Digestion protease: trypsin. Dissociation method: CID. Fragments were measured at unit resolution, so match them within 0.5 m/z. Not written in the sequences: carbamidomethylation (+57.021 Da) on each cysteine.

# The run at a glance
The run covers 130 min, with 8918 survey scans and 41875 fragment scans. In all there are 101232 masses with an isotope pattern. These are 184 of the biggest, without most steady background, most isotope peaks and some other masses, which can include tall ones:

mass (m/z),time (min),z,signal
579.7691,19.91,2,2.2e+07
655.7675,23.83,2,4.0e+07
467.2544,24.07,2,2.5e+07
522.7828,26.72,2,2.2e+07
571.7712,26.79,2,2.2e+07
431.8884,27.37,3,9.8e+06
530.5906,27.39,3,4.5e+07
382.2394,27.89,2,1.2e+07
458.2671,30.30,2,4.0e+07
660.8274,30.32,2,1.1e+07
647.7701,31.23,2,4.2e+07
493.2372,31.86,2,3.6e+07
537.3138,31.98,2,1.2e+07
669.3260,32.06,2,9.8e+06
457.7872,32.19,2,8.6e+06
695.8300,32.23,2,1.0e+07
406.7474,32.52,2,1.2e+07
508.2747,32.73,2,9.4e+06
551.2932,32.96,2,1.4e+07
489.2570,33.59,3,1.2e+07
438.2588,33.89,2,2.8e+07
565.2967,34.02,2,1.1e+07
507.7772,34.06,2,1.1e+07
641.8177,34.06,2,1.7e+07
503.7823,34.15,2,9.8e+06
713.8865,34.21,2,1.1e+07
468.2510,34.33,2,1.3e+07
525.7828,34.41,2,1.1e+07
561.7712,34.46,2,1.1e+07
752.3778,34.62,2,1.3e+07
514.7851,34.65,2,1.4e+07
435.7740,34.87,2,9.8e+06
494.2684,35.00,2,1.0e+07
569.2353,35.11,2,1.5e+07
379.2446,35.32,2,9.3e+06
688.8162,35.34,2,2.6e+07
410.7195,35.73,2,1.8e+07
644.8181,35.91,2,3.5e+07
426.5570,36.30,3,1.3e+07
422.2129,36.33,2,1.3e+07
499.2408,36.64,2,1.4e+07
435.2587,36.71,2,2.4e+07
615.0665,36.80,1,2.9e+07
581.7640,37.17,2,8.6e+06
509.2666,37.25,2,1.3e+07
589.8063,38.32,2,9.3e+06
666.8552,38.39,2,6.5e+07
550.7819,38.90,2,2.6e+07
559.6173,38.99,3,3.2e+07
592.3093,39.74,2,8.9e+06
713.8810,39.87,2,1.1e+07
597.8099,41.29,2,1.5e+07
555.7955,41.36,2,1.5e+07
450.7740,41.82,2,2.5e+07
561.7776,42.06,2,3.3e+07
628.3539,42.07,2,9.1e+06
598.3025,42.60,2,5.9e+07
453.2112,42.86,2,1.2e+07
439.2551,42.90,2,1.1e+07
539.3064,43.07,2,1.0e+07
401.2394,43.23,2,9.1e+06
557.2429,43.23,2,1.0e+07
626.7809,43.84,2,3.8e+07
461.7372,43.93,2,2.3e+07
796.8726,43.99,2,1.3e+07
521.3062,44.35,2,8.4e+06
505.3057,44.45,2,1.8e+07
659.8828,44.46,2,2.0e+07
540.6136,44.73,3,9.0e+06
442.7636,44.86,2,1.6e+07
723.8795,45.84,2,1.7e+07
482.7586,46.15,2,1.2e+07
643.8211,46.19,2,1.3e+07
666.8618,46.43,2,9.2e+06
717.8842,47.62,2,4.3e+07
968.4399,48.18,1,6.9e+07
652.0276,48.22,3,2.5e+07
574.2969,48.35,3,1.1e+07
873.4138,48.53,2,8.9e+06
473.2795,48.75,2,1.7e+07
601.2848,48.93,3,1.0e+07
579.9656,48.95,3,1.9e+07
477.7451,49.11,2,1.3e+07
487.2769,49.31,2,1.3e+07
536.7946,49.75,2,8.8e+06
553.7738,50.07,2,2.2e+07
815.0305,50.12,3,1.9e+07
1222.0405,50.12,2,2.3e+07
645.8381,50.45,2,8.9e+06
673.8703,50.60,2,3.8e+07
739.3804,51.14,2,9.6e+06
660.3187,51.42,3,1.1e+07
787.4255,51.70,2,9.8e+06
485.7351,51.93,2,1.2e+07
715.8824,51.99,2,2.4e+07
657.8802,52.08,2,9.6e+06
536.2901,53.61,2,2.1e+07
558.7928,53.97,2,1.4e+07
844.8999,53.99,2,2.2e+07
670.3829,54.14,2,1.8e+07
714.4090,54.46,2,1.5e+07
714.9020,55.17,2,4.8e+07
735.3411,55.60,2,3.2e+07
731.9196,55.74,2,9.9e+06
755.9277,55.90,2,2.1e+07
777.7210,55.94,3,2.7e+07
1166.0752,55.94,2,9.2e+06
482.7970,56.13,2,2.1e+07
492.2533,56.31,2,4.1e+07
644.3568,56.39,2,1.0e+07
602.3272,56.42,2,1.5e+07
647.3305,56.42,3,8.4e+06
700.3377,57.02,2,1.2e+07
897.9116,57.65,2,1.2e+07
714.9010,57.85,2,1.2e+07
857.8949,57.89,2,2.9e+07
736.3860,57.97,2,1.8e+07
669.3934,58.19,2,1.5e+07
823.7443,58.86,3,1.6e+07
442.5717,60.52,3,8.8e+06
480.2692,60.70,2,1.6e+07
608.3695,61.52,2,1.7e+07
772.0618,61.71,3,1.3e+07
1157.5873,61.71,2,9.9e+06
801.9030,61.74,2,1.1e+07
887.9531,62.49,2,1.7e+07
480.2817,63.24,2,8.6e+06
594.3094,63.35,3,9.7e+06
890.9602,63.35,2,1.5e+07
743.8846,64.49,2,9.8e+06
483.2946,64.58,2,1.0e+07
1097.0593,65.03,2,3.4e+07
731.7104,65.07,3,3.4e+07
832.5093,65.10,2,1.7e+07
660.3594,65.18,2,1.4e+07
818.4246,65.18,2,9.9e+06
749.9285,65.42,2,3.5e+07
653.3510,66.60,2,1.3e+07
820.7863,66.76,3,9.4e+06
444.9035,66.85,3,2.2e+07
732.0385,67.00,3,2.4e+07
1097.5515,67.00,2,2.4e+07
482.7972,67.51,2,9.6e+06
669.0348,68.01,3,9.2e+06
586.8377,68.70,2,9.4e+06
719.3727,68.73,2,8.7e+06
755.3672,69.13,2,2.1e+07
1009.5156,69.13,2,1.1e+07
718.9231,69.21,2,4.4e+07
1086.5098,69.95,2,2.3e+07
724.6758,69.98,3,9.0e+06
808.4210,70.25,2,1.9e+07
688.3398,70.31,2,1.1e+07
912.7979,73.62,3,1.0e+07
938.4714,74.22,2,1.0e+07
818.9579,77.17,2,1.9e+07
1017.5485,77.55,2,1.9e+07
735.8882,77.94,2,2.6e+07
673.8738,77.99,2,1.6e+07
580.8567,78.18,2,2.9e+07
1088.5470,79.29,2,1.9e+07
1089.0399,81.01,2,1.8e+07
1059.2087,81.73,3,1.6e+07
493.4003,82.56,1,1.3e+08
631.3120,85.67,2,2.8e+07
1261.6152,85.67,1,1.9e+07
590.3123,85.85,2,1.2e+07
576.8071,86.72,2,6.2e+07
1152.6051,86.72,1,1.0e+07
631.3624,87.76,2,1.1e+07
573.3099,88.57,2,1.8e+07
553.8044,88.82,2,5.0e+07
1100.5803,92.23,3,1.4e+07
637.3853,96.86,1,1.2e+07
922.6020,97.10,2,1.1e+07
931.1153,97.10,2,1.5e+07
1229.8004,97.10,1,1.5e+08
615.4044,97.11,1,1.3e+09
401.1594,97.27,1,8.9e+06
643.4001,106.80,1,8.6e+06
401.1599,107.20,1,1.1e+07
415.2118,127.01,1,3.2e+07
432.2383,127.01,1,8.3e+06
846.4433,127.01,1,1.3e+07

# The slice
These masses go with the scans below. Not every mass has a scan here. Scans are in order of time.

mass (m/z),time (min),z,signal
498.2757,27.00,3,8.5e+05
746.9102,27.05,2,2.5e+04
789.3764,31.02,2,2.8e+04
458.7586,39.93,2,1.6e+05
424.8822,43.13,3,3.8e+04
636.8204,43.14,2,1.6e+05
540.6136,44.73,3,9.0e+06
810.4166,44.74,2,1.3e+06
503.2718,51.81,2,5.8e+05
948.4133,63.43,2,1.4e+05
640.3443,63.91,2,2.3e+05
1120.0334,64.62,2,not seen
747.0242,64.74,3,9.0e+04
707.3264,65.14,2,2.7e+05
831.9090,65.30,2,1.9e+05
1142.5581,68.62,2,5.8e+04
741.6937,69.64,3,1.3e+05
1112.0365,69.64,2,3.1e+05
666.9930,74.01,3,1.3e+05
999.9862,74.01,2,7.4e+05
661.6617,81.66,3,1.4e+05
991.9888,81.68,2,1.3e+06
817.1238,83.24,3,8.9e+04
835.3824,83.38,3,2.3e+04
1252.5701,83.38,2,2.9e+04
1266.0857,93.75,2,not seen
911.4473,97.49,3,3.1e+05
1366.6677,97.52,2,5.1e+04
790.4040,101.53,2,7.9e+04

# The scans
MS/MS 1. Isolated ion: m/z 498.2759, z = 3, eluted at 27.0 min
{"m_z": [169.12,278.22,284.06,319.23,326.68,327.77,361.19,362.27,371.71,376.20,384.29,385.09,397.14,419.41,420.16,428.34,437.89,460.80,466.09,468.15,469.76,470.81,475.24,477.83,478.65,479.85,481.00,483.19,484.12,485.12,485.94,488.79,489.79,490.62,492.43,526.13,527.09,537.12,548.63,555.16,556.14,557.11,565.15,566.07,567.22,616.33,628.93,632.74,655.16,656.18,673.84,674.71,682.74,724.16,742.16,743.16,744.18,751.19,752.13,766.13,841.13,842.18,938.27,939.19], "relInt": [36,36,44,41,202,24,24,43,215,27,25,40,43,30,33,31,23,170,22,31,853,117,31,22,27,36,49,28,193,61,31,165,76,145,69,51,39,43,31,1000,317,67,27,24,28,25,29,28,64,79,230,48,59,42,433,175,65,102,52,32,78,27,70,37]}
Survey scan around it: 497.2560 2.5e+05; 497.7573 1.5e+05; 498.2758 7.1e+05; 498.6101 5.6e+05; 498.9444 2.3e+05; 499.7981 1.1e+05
Plausible peptides:
  RVEVAPVSEEIHK, 0.99
Fragment annotation:
| m/z | ion |
|---|---|
| 284.06 | y2 |
| 397.14 | y3 |
| 526.13 | y4 |
| 655.16 | y5 |
| 742.16 | y6 |
| 371.71 | y6++ |
| 938.27 | y8 |
| 469.76 | y8++ |
| 385.09 | b3 |
| 555.16 | b5 |
| 326.68 | b6++ |
| 751.19 | b7 |
| 548.63 | b10++ |
| 673.84 | b12++ |
| 460.80 | y8-H2O++ |
| 466.09 | b4-H2O |
| 537.12 | b5-H2O |
| 484.12 | b4 or b9++ |
| 556.14 | b5 isotope |
| 743.16 | y6 isotope |
| 752.13 | b7 isotope |
| 939.19 | y8 isotope |

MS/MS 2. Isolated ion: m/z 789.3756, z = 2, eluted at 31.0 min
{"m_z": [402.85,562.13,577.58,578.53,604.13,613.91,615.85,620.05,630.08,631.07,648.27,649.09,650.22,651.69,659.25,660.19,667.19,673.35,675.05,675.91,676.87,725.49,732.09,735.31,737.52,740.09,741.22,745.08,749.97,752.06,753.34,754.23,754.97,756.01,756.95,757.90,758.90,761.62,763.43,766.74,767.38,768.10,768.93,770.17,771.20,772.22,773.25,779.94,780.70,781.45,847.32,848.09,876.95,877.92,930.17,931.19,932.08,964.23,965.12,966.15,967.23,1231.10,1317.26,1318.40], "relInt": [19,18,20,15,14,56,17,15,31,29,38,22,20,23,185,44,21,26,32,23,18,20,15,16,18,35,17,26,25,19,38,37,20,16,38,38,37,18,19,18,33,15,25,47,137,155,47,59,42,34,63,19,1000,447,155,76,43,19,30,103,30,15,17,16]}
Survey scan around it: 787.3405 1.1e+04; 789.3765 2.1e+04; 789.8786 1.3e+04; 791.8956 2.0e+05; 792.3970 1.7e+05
Plausible peptides: not identified

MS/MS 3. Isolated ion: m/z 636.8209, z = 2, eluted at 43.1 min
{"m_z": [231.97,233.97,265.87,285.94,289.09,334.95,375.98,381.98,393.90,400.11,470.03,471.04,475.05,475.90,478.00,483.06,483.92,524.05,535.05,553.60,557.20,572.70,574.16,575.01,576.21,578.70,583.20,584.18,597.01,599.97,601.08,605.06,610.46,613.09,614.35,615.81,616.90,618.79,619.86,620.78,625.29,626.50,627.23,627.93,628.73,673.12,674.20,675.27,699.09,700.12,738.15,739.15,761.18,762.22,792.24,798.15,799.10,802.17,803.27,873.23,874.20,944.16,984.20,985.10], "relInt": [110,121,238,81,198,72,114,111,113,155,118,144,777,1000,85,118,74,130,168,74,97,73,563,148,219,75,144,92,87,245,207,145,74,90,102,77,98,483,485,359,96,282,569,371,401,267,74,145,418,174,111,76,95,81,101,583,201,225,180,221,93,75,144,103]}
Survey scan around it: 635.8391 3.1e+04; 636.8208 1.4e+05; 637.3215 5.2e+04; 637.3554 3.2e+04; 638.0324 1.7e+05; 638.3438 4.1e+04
Plausible peptides:
  AAADAAEVVWNR, 0.99
Fragment annotation:
| m/z | ion |
|---|---|
| 289.09 | y2 |
| 475.05 | y3 |
| 574.16 | y4 |
| 673.12 | y5 |
| 802.17 | y6 |
| 873.23 | y7 |
| 944.16 | y8 |
| 400.11 | b5 |
| 471.04 | b6 |
| 599.97 | b7 |
| 699.09 | b8 |
| 798.15 | b9 |
| 984.20 | b10 |
| 381.98 | b5-H2O |
| 627.93 | precursor-H2O++ |
| 575.01 | y4 isotope |
| 674.20 | y5 isotope |
| 700.12 | b8 isotope |
| 799.10 | b9 isotope |
| 874.20 | y7 isotope |
| 985.10 | b10 isotope |

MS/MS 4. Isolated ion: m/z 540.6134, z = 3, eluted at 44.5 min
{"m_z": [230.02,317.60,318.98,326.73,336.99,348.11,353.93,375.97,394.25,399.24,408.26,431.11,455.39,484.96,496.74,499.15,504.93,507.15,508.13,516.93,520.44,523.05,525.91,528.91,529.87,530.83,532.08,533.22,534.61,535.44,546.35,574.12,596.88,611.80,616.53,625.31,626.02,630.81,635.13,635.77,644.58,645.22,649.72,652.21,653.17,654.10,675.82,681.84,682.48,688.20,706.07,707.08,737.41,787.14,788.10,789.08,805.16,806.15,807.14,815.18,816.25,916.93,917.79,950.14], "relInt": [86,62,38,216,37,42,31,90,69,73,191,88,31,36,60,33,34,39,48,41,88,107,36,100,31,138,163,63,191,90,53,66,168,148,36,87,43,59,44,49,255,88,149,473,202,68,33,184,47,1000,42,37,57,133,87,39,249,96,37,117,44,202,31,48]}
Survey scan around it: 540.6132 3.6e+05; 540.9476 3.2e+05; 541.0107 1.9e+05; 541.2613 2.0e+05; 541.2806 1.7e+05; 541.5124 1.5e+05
Plausible peptides:
  CPLYATVYPTGIHK, 0.99
Fragment annotation:
| m/z | ion |
|---|---|
| 652.21 | y6 |
| 326.73 | y6++ |
| 815.18 | y7 |
| 408.26 | y7++ |
| 508.13 | y9++ |
| 625.31 | y11++ |
| 681.84 | y12++ |
| 706.07 | b6 |
| 805.16 | b7 |
| 737.41 | b13++ |
| 688.20 | b6-H2O |
| 787.14 | b7-H2O |
| 230.02 | a2 |
| 653.17 | y6 isotope |
| 788.10 | b7-H2O isotope |
| 806.15 | b7 isotope |
| 816.25 | y7 isotope |

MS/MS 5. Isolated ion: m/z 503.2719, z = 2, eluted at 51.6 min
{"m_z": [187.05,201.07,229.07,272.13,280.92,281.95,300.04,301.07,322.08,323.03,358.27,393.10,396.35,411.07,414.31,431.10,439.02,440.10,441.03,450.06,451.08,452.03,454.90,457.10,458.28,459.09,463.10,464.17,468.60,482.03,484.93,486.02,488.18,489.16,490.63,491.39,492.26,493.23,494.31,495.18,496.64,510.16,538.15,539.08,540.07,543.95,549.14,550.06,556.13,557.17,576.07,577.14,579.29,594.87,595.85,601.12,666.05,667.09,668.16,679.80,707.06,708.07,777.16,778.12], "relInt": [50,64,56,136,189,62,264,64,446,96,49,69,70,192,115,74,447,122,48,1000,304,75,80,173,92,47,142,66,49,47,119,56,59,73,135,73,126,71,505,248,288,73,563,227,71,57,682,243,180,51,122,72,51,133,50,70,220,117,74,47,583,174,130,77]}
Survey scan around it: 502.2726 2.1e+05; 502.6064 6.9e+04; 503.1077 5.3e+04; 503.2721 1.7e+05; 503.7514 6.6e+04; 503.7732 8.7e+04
Plausible peptides:
  EVDIVGAFR, 0.99
Fragment annotation:
| m/z | ion |
|---|---|
| 322.08 | y2 |
| 393.10 | y3 |
| 450.06 | y4 |
| 549.14 | y5 |
| 777.16 | y7 |
| 229.07 | b2 |
| 457.10 | b4 |
| 556.13 | b5 |
| 538.15 | b5-H2O |
| 201.07 | a2 |
| 439.02 | b4-H2O or y8++ |
| 494.31 | precursor-H2O++ |
| 451.08 | y4 isotope |
| 539.08 | b5-H2O isotope |
| 550.06 | y5 isotope |
| 557.17 | b5 isotope |
| 778.12 | y7 isotope |

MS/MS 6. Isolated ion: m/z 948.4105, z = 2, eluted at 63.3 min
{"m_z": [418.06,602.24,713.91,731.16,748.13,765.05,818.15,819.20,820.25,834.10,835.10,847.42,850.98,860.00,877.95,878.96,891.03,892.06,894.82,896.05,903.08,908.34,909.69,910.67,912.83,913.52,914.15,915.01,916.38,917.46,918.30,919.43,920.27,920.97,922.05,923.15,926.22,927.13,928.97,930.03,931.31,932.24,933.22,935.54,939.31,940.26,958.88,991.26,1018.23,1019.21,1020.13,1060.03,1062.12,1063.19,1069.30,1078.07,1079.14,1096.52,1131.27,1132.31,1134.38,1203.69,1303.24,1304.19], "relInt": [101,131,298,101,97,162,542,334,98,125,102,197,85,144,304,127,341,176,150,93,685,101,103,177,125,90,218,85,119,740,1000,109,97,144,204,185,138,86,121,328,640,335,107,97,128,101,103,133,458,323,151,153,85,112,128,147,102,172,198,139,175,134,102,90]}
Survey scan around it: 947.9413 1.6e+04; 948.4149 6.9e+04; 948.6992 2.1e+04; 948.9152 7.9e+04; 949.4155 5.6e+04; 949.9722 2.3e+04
Plausible peptides:
  DSCDDGDLSISEALEAAK, 0.99
Fragment annotation:
| m/z | ion |
|---|---|
| 418.06 | y4 |
| 602.24 | y6 |
| 731.16 | y7 |
| 818.15 | y8 |
| 931.31 | y9 |
| 1018.23 | y10 |
| 1131.27 | y11 |
| 1303.24 | y13 |
| 847.42 | y16++ |
| 891.03 | y17++ |
| 765.05 | b7 |
| 877.95 | b8 |
| 1078.07 | b10 |
| 860.00 | b8-H2O |
| 939.31 | precursor-H2O++ |
| 819.20 | y8 isotope |
| 878.96 | b8 isotope |
| 932.24 | y9 isotope |
| 1019.21 | y10 isotope |
| 1079.14 | b10 isotope |
| 1132.31 | y11 isotope |
| 1304.19 | y13 isotope |

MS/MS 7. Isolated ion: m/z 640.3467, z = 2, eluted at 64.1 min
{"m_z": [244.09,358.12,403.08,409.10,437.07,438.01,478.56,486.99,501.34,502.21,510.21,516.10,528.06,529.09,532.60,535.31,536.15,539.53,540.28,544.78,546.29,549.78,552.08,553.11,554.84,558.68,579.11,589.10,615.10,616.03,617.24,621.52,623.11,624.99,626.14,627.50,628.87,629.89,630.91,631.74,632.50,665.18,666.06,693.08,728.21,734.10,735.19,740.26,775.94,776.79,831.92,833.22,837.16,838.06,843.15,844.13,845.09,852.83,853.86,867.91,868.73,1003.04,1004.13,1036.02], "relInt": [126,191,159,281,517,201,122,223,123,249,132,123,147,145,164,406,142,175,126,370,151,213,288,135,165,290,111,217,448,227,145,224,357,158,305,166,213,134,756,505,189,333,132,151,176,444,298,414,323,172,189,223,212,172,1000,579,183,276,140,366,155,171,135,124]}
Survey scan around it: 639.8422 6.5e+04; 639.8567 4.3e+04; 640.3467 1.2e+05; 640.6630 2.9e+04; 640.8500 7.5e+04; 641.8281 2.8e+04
Plausible peptides:
  [Gln->pyro-Glu]-QVLIDLQENPK, 0.98
Fragment annotation:
| m/z | ion |
|---|---|
| 244.09 | y2 |
| 358.12 | y3 |
| 486.99 | y4 |
| 615.10 | y5 |
| 728.21 | y6 |
| 843.15 | y7 |
| 478.56 | y8++ |
| 535.31 | y9++ |
| 437.07 | b4 |
| 552.08 | b5 |
| 665.18 | b6 |
| 409.10 | a4 |
| 630.91 | precursor-H2O++ |
| 438.01 | b4 isotope |
| 553.11 | b5 isotope |
| 616.03 | y5 isotope |
| 666.06 | b6 isotope |
| 844.13 | y7 isotope |

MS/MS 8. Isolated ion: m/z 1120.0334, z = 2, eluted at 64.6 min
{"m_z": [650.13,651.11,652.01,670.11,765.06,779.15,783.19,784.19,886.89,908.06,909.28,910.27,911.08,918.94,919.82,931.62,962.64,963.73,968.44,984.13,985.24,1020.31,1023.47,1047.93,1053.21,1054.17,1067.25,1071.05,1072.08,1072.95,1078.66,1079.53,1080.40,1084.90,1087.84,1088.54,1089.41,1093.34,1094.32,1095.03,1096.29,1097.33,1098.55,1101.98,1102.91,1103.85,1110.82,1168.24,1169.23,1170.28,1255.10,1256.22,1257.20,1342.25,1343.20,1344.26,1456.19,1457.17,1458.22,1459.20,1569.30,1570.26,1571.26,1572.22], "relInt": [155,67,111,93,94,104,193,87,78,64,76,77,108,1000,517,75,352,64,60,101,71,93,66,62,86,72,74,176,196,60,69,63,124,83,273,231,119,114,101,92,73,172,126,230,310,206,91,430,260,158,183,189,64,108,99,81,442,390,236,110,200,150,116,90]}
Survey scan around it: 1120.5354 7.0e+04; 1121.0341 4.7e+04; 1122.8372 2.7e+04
Plausible peptides:
  LSDSPGLINSSPYEEGWM[Oxidation]IK, 0.99
Fragment annotation:
| m/z | ion |
|---|---|
| 650.13 | y5 |
| 779.15 | y6 |
| 908.06 | y7 |
| 1255.10 | y10 |
| 1342.25 | y11 |
| 1456.19 | y12 |
| 1569.30 | y13 |
| 918.94 | y16++ |
| 962.64 | y17++ |
| 670.11 | b7 |
| 783.19 | b8 |
| 984.13 | b10 |
| 652.01 | b7-H2O |
| 765.06 | b8-H2O |
| 1053.21 | b11-H2O or y8-H2O |
| 1071.05 | y8 or b11 |
| 1168.24 | y9 or b12 |
| 1110.82 | precursor-H2O++ |
| 651.11 | y5 isotope |
| 784.19 | b8 isotope |
| 985.24 | b10 isotope |
| 1343.20 | y11 isotope |
| 1457.17 | y12 isotope |
| 1570.26 | y13 isotope |

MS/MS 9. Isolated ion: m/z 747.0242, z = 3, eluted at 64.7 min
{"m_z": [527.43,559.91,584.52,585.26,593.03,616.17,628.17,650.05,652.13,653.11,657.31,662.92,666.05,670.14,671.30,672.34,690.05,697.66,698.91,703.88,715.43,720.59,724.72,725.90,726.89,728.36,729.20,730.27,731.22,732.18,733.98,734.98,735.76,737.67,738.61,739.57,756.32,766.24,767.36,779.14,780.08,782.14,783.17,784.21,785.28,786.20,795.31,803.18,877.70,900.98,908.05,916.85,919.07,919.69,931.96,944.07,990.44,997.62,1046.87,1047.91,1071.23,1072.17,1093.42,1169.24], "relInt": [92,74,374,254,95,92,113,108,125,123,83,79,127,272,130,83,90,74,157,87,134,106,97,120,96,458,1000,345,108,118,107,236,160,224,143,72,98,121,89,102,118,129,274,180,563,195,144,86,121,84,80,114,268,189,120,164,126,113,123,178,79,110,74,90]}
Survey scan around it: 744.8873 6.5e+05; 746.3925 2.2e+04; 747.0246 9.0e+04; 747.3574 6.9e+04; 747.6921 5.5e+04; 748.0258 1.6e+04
Plausible peptides:
  LSDSPGLINSSPYEEGWM[Oxidation]IK, 0.90
Fragment annotation:
| m/z | ion |
|---|---|
| 729.20 | y12++ |
| 785.28 | y13++ |
| 919.07 | y16++ |
| 795.31 | b15++ |
| 916.85 | b17++ |
| 990.44 | b18++ |
| 662.92 | y11-H2O++ |

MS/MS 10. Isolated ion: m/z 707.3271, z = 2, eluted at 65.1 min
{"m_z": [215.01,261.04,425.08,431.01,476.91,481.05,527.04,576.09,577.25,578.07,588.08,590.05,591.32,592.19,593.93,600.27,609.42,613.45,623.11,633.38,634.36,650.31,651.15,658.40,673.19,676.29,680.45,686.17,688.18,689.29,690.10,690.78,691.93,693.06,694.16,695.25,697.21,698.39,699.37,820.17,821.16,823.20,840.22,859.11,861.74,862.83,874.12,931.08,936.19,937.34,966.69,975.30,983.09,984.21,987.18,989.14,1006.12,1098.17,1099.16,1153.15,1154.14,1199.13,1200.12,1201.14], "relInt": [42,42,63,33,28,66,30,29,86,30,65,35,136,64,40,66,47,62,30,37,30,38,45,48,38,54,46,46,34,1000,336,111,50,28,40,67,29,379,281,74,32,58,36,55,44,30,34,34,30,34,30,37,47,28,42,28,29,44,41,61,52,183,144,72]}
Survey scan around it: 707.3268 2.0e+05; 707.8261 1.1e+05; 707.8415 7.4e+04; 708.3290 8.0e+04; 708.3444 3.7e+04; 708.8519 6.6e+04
Plausible peptides:
  ITTDYMTYMFK, 0.99
Fragment annotation:
| m/z | ion |
|---|---|
| 425.08 | y3 |
| 588.08 | y4 |
| 689.29 | y5 |
| 820.17 | y6 |
| 215.01 | b2 |
| 431.01 | b4 |
| 591.32 | y9-H2O++ |
| 576.09 | b5-H2O |
| 698.39 | precursor-H2O++ |
| 690.10 | y5 isotope |
| 821.16 | y6 isotope |

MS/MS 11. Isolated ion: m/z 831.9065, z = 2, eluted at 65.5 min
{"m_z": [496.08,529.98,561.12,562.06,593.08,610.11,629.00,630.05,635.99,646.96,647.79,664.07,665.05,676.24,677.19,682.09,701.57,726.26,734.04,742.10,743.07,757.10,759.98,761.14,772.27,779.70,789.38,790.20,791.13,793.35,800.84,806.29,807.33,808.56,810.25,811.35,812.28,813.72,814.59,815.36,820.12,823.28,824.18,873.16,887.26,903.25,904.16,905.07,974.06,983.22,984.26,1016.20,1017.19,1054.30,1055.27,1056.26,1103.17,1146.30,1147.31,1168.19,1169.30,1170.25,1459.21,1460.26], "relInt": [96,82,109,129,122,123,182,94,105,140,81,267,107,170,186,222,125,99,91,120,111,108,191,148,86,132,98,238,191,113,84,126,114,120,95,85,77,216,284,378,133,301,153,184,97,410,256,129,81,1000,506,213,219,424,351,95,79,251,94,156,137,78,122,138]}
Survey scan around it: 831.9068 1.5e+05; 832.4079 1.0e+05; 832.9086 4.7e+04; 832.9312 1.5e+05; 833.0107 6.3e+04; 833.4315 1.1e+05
Plausible peptides:
  ECEEVILNDPFLGK, 0.90
Fragment annotation:
| m/z | ion |
|---|---|
| 561.12 | y5 |
| 676.24 | y6 |
| 790.20 | y7 |
| 903.25 | y8 |
| 1016.20 | y9 |
| 646.96 | b5 |
| 759.98 | b6 |
| 873.16 | b7 |
| 529.98 | b4-H2O |
| 629.00 | b5-H2O |
| 742.10 | b6-H2O |
| 630.05 | b5-H2O isotope |
| 904.16 | y8 isotope |

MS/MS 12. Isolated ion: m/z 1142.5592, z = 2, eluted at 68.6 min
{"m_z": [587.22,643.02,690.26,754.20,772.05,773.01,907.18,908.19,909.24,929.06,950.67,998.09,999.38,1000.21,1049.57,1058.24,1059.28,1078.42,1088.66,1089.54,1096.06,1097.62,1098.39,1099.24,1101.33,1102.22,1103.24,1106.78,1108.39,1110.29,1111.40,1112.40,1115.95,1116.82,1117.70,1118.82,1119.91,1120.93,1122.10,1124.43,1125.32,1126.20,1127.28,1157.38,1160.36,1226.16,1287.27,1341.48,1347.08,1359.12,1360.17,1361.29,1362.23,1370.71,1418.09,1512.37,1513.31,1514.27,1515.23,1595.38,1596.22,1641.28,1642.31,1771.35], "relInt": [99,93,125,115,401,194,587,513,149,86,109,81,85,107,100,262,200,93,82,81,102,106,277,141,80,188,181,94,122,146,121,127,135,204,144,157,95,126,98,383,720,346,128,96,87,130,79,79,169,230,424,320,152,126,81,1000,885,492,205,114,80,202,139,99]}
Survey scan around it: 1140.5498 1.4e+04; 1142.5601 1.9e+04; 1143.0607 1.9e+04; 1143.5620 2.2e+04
Plausible peptides:
  GEVVEEEPEEVNEEVVEVLK, 0.99
Fragment annotation:
| m/z | ion |
|---|---|
| 587.22 | y5 |
| 1058.24 | y9 |
| 1157.38 | y10 |
| 1512.37 | y13 |
| 1049.57 | y18++ |
| 643.02 | b6 |
| 772.05 | b7 |
| 998.09 | b9 |
| 1226.16 | b11 |
| 754.20 | b7-H2O |
| 773.01 | b7 isotope |
| 1059.28 | y9 isotope |
| 1513.31 | y13 isotope |

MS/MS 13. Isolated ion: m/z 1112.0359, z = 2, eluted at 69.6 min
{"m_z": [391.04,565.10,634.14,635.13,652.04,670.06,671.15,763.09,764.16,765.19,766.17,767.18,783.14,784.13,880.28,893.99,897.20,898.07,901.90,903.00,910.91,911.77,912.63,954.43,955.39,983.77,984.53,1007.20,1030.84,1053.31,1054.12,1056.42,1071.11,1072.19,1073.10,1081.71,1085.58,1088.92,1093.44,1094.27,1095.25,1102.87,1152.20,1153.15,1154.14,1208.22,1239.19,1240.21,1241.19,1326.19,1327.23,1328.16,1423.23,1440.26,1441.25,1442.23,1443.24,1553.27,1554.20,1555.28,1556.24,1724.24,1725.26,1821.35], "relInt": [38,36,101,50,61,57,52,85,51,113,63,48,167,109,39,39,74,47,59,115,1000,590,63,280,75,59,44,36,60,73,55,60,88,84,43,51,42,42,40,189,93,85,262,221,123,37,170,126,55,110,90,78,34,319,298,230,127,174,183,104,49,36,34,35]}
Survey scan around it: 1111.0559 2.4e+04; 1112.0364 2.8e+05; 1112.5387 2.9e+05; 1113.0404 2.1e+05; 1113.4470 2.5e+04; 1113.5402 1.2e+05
Compared with scan 8, the neutral mass is about 15.99 Da lighter. Shared peaks include scan 8's b7 and b8. Moved by the same mass: that scan's y5 to 634.14, y6 to 763.09, y10 to 1239.19, y11 to 1326.19, y12 to 1440.26.
Plausible peptides:
  LSDSPGLINSSPYEEGWMIK, 0.99
Fragment annotation:
| m/z | ion |
|---|---|
| 391.04 | y3 |
| 634.14 | y5 |
| 763.09 | y6 |
| 1152.20 | y9 |
| 1239.19 | y10 |
| 1326.19 | y11 |
| 1440.26 | y12 |
| 1553.27 | y13 |
| 910.91 | y16++ |
| 954.43 | y17++ |
| 670.06 | b7 |
| 783.14 | b8 |
| 897.20 | b9 |
| 1071.11 | b11 |
| 1423.23 | y12-NH3 |
| 652.04 | b7-H2O |
| 765.19 | b8-H2O |
| 880.28 | b9-NH3 |
| 1053.31 | b11-H2O |
| 1102.87 | precursor-H2O++ |
| 635.13 | y5 isotope |
| 764.16 | y6 isotope |
| 766.17 | b8-H2O isotope |
| 784.13 | b8 isotope |
| 898.07 | b9 isotope |
| 1153.15 | y9 isotope |
| 1240.21 | y10 isotope |
| 1327.23 | y11 isotope |
| 1441.25 | y12 isotope |
| 1554.20 | y13 isotope |

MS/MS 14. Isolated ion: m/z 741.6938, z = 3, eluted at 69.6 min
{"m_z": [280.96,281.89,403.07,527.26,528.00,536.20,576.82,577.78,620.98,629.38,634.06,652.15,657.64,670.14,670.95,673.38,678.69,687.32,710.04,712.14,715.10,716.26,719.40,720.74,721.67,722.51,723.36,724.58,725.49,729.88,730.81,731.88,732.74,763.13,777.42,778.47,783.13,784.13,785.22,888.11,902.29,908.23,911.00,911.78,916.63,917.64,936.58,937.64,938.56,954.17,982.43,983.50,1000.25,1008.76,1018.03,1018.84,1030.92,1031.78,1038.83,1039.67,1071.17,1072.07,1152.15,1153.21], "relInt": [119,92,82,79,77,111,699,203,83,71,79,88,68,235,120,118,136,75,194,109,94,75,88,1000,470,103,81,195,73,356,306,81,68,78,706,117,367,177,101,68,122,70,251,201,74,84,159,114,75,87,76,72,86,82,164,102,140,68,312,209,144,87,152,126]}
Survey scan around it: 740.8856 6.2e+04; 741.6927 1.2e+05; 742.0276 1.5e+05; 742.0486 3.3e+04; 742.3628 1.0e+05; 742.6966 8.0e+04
Same neutral mass as scan 13, in a different charge state and at about the same time. Shared peaks include scan 13's b7, b8, b11, y5, y6, y9, y16++ and y17++.
Plausible peptides:
  LSDSPGLINSSPYEEGWMIK, 0.90
Fragment annotation:
| m/z | ion |
|---|---|
| 634.06 | y5 |
| 763.13 | y6 |
| 528.00 | y8++ |
| 1152.15 | y9 |
| 720.74 | y12++ |
| 777.42 | y13++ |
| 911.00 | y16++ |
| 954.17 | y17++ |
| 403.07 | b4 |
| 670.14 | b7 |
| 783.13 | b8 |
| 1071.17 | b11 |
| 536.20 | b11++ |
| 916.63 | b17++ |
| 982.43 | b18++ |
| 1038.83 | b19++ |
| 576.82 | y4 or y9++ |
| 670.95 | b7 isotope |
| 784.13 | b8 isotope |
| 1072.07 | b11 isotope |
| 1153.21 | y9 isotope |

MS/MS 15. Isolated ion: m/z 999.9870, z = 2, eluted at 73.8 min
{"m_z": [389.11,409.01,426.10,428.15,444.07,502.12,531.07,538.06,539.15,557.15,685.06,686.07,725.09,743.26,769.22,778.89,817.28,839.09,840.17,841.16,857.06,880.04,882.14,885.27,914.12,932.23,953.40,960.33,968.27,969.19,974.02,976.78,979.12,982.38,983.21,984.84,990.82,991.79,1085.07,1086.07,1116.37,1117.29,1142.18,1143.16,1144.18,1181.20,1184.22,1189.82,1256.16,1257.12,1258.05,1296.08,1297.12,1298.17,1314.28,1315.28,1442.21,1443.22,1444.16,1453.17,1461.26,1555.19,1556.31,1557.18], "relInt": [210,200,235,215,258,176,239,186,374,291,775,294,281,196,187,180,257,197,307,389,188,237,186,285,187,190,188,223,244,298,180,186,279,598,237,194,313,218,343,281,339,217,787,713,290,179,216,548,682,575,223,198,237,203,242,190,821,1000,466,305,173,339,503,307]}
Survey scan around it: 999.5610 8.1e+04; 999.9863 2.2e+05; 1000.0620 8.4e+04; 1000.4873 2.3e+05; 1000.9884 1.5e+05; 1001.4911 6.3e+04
Plausible peptides:
  TQTIIWNGPM[Oxidation]GVFEFDK, 0.99
Fragment annotation:
| m/z | ion |
|---|---|
| 409.01 | y3 |
| 538.06 | y4 |
| 685.06 | y5 |
| 841.16 | y7 |
| 1085.07 | y9 |
| 1142.18 | y10 |
| 1256.16 | y11 |
| 1442.21 | y12 |
| 885.27 | y15++ |
| 444.07 | b4 |
| 557.15 | b5 |
| 743.26 | b6 |
| 857.06 | b7 |
| 914.12 | b8 |
| 1314.28 | b12 |
| 1461.26 | b13 |
| 426.10 | b4-H2O |
| 539.15 | b5-H2O |
| 725.09 | b6-H2O |
| 839.09 | b7-H2O |
| 840.17 | b7-NH3 |
| 990.82 | precursor-H2O++ |
| 686.07 | y5 isotope |
| 1086.07 | y9 isotope |
| 1143.16 | y10 isotope |
| 1257.12 | y11 isotope |
| 1315.28 | b12 isotope |

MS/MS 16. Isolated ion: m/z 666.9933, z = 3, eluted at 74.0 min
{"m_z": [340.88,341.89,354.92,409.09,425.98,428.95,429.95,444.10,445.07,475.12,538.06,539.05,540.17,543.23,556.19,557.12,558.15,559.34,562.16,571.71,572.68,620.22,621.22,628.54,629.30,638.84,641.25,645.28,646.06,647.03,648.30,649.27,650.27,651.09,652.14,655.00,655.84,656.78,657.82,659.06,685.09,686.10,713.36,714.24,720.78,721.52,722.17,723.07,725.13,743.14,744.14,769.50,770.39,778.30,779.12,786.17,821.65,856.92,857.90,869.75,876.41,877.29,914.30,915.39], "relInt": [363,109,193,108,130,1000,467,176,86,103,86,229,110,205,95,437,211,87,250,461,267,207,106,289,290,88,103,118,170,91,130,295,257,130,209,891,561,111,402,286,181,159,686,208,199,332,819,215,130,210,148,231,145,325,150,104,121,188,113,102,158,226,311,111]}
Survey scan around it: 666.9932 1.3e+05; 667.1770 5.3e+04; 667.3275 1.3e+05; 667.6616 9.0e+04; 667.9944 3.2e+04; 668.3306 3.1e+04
The same neutral mass as scan 15, at another charge and at about the same time. Recurring here: that scan's b4, b8, y3 and y4.
Plausible peptides:
  TQTIIWNGPM[Oxidation]GVFEFDK, 0.99
Fragment annotation:
| m/z | ion |
|---|---|
| 409.09 | y3 |
| 538.06 | y4 |
| 543.23 | y9++ |
| 571.71 | y10++ |
| 722.17 | y12++ |
| 778.30 | y13++ |
| 444.10 | b4 |
| 914.30 | b8 |
| 657.82 | b12++ |
| 915.39 | b8 isotope |

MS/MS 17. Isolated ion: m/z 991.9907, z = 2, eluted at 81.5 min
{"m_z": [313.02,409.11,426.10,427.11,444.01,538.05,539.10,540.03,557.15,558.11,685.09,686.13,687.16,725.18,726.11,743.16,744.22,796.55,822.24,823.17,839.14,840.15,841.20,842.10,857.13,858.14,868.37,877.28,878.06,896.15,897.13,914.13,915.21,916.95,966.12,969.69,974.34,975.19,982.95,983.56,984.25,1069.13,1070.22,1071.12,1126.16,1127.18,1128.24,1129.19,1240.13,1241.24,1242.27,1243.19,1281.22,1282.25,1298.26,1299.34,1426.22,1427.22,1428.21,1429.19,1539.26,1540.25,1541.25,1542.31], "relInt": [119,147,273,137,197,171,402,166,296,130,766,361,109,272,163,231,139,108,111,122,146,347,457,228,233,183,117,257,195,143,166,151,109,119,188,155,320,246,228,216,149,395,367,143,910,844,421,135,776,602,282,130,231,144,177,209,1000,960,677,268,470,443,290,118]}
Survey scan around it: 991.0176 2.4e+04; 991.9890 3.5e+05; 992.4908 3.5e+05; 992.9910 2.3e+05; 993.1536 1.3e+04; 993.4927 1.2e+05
Compared with scan 16, the neutral mass is about 15.99 Da lighter. Shared peaks include scan 16's b4, b8, y3 and y4.
Plausible peptides:
  TQTIIWNGPMGVFEFDK, 0.99
Fragment annotation:
| m/z | ion |
|---|---|
| 409.11 | y3 |
| 538.05 | y4 |
| 685.09 | y5 |
| 841.20 | y7 |
| 1069.13 | y9 |
| 1126.16 | y10 |
| 1240.13 | y11 |
| 1426.22 | y12 |
| 1539.26 | y13 |
| 877.28 | y15++ |
| 444.01 | b4 |
| 557.15 | b5 |
| 743.16 | b6 |
| 857.13 | b7 |
| 914.13 | b8 |
| 1298.26 | b12 |
| 823.17 | y7-H2O |
| 313.02 | b3-H2O |
| 426.10 | b4-H2O |
| 539.10 | b5-H2O |
| 725.18 | b6-H2O |
| 839.14 | b7-H2O |
| 840.15 | b7-NH3 |
| 896.15 | b8-H2O |
| 897.13 | b8-NH3 |
| 1281.22 | b12-NH3 |
| 982.95 | precursor-H2O++ |
| 558.11 | b5 isotope |
| 686.13 | y5 isotope |
| 744.22 | b6 isotope |
| 842.10 | y7 isotope |
| 915.21 | b8 isotope |
| 1241.24 | y11 isotope |
| 1282.25 | b12-NH3 isotope |
| 1427.22 | y12 isotope |
| 1540.25 | y13 isotope |

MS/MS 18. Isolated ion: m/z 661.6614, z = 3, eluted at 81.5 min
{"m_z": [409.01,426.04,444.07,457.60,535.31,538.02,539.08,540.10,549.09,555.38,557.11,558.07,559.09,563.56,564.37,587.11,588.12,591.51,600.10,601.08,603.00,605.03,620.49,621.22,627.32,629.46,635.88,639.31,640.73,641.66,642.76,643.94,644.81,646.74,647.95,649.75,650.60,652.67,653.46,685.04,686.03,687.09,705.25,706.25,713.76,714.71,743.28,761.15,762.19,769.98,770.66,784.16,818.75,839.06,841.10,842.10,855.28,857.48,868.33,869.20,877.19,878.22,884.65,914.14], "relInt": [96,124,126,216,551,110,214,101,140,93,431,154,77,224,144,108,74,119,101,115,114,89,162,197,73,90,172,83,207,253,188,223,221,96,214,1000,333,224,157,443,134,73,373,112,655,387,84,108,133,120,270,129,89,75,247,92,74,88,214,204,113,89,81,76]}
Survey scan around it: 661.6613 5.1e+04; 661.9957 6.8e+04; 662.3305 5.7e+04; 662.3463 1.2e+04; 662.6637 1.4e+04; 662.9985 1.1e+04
Same neutral mass as scan 17, in a different charge state and at about the same time. The peaks in common include scan 17's b5, b6, b8, y3, y4, y5, y7 and y15++.
Plausible peptides:
  TQTIIWNGPMGVFEFDK, 0.99
Fragment annotation:
| m/z | ion |
|---|---|
| 409.01 | y3 |
| 538.02 | y4 |
| 685.04 | y5 |
| 784.16 | y6 |
| 841.10 | y7 |
| 535.31 | y9++ |
| 563.56 | y10++ |
| 620.49 | y11++ |
| 713.76 | y12++ |
| 877.19 | y15++ |
| 444.07 | b4 |
| 557.11 | b5 |
| 743.28 | b6 |
| 914.14 | b8 |
| 457.60 | b8++ |
| 600.10 | b11++ |
| 649.75 | b12++ |
| 426.04 | b4-H2O |
| 539.08 | b5-H2O |
| 540.10 | b5-H2O isotope |
| 558.07 | b5 isotope |
| 686.03 | y5 isotope |
| 842.10 | y7 isotope |

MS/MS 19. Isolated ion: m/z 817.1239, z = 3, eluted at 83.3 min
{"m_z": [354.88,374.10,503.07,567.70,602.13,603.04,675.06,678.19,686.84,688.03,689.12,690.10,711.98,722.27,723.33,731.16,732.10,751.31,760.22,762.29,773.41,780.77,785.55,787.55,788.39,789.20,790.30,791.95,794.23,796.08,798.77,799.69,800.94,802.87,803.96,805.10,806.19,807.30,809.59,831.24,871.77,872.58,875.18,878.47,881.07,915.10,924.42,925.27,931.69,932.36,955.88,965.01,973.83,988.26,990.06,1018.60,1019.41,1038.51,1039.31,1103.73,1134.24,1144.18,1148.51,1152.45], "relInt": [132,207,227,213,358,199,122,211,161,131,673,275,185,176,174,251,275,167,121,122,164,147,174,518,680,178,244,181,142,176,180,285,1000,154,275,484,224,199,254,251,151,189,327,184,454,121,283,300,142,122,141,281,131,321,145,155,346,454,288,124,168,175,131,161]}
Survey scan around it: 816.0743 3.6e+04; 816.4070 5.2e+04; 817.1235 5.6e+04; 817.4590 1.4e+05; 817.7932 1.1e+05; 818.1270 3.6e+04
Plausible peptides:
  LSPDPKPVDIIQSALSVSVENLK, 0.90
Fragment annotation:
| m/z | ion |
|---|---|
| 374.10 | y3 |
| 503.07 | y4 |
| 602.13 | y5 |
| 689.12 | y6 |
| 788.39 | y7 |
| 875.18 | y8 |
| 988.26 | y9 |
| 1019.41 | y19++ |
| 731.16 | b14++ |
| 787.55 | b15++ |
| 831.24 | b16++ |
| 881.07 | b17++ |
| 924.42 | b18++ |
| 973.83 | b19++ |
| 1038.51 | b20++ |
| 965.01 | b19-H2O++ |
| 690.10 | y6 isotope |
| 789.20 | y7 isotope |

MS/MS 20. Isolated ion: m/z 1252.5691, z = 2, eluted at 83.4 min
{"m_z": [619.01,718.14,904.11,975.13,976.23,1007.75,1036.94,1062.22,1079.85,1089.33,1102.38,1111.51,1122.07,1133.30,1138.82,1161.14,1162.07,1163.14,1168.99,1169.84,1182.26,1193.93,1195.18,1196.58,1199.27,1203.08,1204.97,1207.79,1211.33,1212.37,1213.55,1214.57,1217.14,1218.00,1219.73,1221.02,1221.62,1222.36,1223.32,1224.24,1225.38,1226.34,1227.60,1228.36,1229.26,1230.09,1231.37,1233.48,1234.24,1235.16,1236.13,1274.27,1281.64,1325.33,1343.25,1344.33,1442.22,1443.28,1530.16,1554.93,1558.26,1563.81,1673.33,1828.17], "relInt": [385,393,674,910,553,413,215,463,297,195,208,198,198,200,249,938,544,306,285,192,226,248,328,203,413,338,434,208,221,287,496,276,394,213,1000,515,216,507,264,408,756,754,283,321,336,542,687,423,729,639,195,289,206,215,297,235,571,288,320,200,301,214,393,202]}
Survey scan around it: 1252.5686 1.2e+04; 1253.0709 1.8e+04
Plausible peptides:
  SLCEWGVDDPALWAGEVGNSWR, 0.85
Fragment annotation:
| m/z | ion |
|---|---|
| 619.01 | y5 |
| 718.14 | y6 |
| 904.11 | y8 |
| 975.13 | y9 |
| 1161.14 | y10 |
| 1274.27 | y11 |
| 1442.22 | y13 |
| 1007.75 | y18++ |
| 1062.22 | b9 |
| 1230.09 | b11 |
| 1343.25 | b12 |
| 1212.37 | b11-H2O |
| 1325.33 | b12-H2O |
| 976.23 | y9 isotope |
| 1162.07 | y10 isotope |
| 1344.33 | b12 isotope |
| 1443.28 | y13 isotope |

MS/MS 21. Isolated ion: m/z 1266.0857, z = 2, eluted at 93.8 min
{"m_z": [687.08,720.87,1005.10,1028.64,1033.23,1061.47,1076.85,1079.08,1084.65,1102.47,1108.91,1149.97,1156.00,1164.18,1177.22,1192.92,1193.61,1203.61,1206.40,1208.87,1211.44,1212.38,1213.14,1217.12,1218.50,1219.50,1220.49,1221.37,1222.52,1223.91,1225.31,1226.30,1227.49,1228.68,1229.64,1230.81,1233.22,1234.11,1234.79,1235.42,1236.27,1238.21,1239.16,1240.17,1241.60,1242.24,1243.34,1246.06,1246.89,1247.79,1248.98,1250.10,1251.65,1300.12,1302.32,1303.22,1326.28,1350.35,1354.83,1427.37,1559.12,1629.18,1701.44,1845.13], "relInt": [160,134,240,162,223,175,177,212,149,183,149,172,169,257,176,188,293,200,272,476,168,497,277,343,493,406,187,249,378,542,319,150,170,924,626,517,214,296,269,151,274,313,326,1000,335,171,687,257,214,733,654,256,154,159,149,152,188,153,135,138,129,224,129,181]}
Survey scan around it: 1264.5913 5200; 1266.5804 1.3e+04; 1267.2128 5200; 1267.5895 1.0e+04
Plausible peptides:
  QFGGFVSDYEVAEEASQLQADLAG, 0.55
Fragment annotation:
| m/z | ion |
|---|---|
| 1211.44 | b11-H2O |
| 1212.38 | b11-NH3 |
| 1102.47 | y11 or a10 |

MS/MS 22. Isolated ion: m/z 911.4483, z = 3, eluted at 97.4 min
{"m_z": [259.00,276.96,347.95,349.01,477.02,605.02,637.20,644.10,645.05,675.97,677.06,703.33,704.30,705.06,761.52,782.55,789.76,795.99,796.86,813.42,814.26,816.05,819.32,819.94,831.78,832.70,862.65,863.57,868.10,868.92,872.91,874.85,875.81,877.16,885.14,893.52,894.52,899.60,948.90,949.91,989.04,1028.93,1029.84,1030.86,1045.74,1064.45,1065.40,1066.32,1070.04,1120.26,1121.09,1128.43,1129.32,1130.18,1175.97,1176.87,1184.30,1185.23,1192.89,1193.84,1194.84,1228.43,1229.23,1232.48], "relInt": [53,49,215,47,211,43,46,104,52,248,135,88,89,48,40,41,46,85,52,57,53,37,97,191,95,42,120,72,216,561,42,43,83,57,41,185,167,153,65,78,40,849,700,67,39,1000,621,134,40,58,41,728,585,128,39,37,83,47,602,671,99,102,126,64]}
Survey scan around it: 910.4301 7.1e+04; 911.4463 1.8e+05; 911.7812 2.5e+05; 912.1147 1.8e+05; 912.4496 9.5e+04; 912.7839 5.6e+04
Plausible peptides:
  [Acetyl]-SFAEQACAYAALILHDDGIPITGEK, 0.99
Fragment annotation:
| m/z | ion |
|---|---|
| 644.10 | y6 |
| 704.30 | y13++ |
| 831.78 | y16++ |
| 948.90 | y18++ |
| 1028.93 | y19++ |
| 1064.45 | y20++ |
| 1128.43 | y21++ |
| 1192.89 | y22++ |
| 1228.43 | y23++ |
| 819.32 | y23+++ |
| 276.96 | b2 |
| 347.95 | b3 |
| 477.02 | b4 |
| 605.02 | b5 |
| 675.97 | b6 |
| 1070.04 | b9 |
| 1229.23 | b23++ |
| 893.52 | b16-H2O++ |
| 645.05 | y6 isotope |
| 677.06 | b6 isotope |

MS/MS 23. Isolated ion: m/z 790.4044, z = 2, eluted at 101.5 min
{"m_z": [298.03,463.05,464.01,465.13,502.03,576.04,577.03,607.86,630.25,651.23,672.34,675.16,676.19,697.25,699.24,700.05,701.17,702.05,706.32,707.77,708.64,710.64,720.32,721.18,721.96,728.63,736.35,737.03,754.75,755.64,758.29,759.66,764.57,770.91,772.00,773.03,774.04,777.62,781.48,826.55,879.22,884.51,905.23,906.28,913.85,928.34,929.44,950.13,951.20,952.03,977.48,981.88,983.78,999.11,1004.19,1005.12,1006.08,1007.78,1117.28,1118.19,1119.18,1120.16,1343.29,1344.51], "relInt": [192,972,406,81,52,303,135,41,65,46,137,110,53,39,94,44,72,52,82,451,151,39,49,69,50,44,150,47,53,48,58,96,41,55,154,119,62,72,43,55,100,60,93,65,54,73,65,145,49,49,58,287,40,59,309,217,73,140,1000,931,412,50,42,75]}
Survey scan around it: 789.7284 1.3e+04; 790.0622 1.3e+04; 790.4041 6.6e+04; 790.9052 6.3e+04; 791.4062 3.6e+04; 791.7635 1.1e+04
Plausible peptides:
  WAMLGAAGFVIPEAF, 0.99
Fragment annotation:
| m/z | ion |
|---|---|
| 463.05 | y4 |
| 576.04 | y5 |
| 675.16 | y6 |
| 879.22 | y8 |
| 950.13 | y9 |
| 502.03 | b4 |
| 701.17 | b7 |
| 758.29 | b8 |
| 905.23 | b9 |
| 1004.19 | b10 |
| 1117.28 | b11 |
| 464.01 | y4 isotope |
| 577.03 | y5 isotope |
| 676.19 | y6 isotope |
| 906.28 | b9 isotope |
| 951.20 | y9 isotope |
| 1005.12 | b10 isotope |

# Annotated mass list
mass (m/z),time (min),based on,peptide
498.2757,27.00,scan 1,RVEVAPVSEEIHK
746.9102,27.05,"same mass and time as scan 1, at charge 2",RVEVAPVSEEIHK
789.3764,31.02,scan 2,unknown
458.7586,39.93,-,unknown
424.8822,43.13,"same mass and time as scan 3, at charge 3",AAADAAEVVWNR
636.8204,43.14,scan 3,AAADAAEVVWNR
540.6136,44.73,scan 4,CPLYATVYPTGIHK
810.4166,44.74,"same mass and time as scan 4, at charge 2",CPLYATVYPTGIHK
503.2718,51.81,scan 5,EVDIVGAFR
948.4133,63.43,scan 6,DSCDDGDLSISEALEAAK
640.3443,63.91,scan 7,[Gln->pyro-Glu]-QVLIDLQENPK
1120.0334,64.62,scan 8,LSDSPGLINSSPYEEGWM[Oxidation]IK
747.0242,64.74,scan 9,LSDSPGLINSSPYEEGWM[Oxidation]IK
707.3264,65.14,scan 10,ITTDYMTYMFK
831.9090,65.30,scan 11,ECEEVILNDPFLGK
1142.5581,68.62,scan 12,GEVVEEEPEEVNEEVVEVLK
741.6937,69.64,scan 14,LSDSPGLINSSPYEEGWMIK
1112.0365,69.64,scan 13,LSDSPGLINSSPYEEGWMIK
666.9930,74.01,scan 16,TQTIIWNGPM[Oxidation]GVFEFDK
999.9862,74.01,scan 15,TQTIIWNGPM[Oxidation]GVFEFDK
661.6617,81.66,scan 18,TQTIIWNGPMGVFEFDK
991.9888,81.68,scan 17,TQTIIWNGPMGVFEFDK
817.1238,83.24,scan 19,LSPDPKPVDIIQSALSVSVENLK
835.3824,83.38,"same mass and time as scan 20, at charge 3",SLCEWGVDDPALWAGEVGNSWR
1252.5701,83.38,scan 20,SLCEWGVDDPALWAGEVGNSWR
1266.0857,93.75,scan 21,QFGGFVSDYEVAEEASQLQADLAG (uncertain)
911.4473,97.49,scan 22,[Acetyl]-SFAEQACAYAALILHDDGIPITGEK
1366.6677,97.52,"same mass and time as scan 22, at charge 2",[Acetyl]-SFAEQACAYAALILHDDGIPITGEK
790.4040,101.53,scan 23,WAMLGAAGFVIPEAF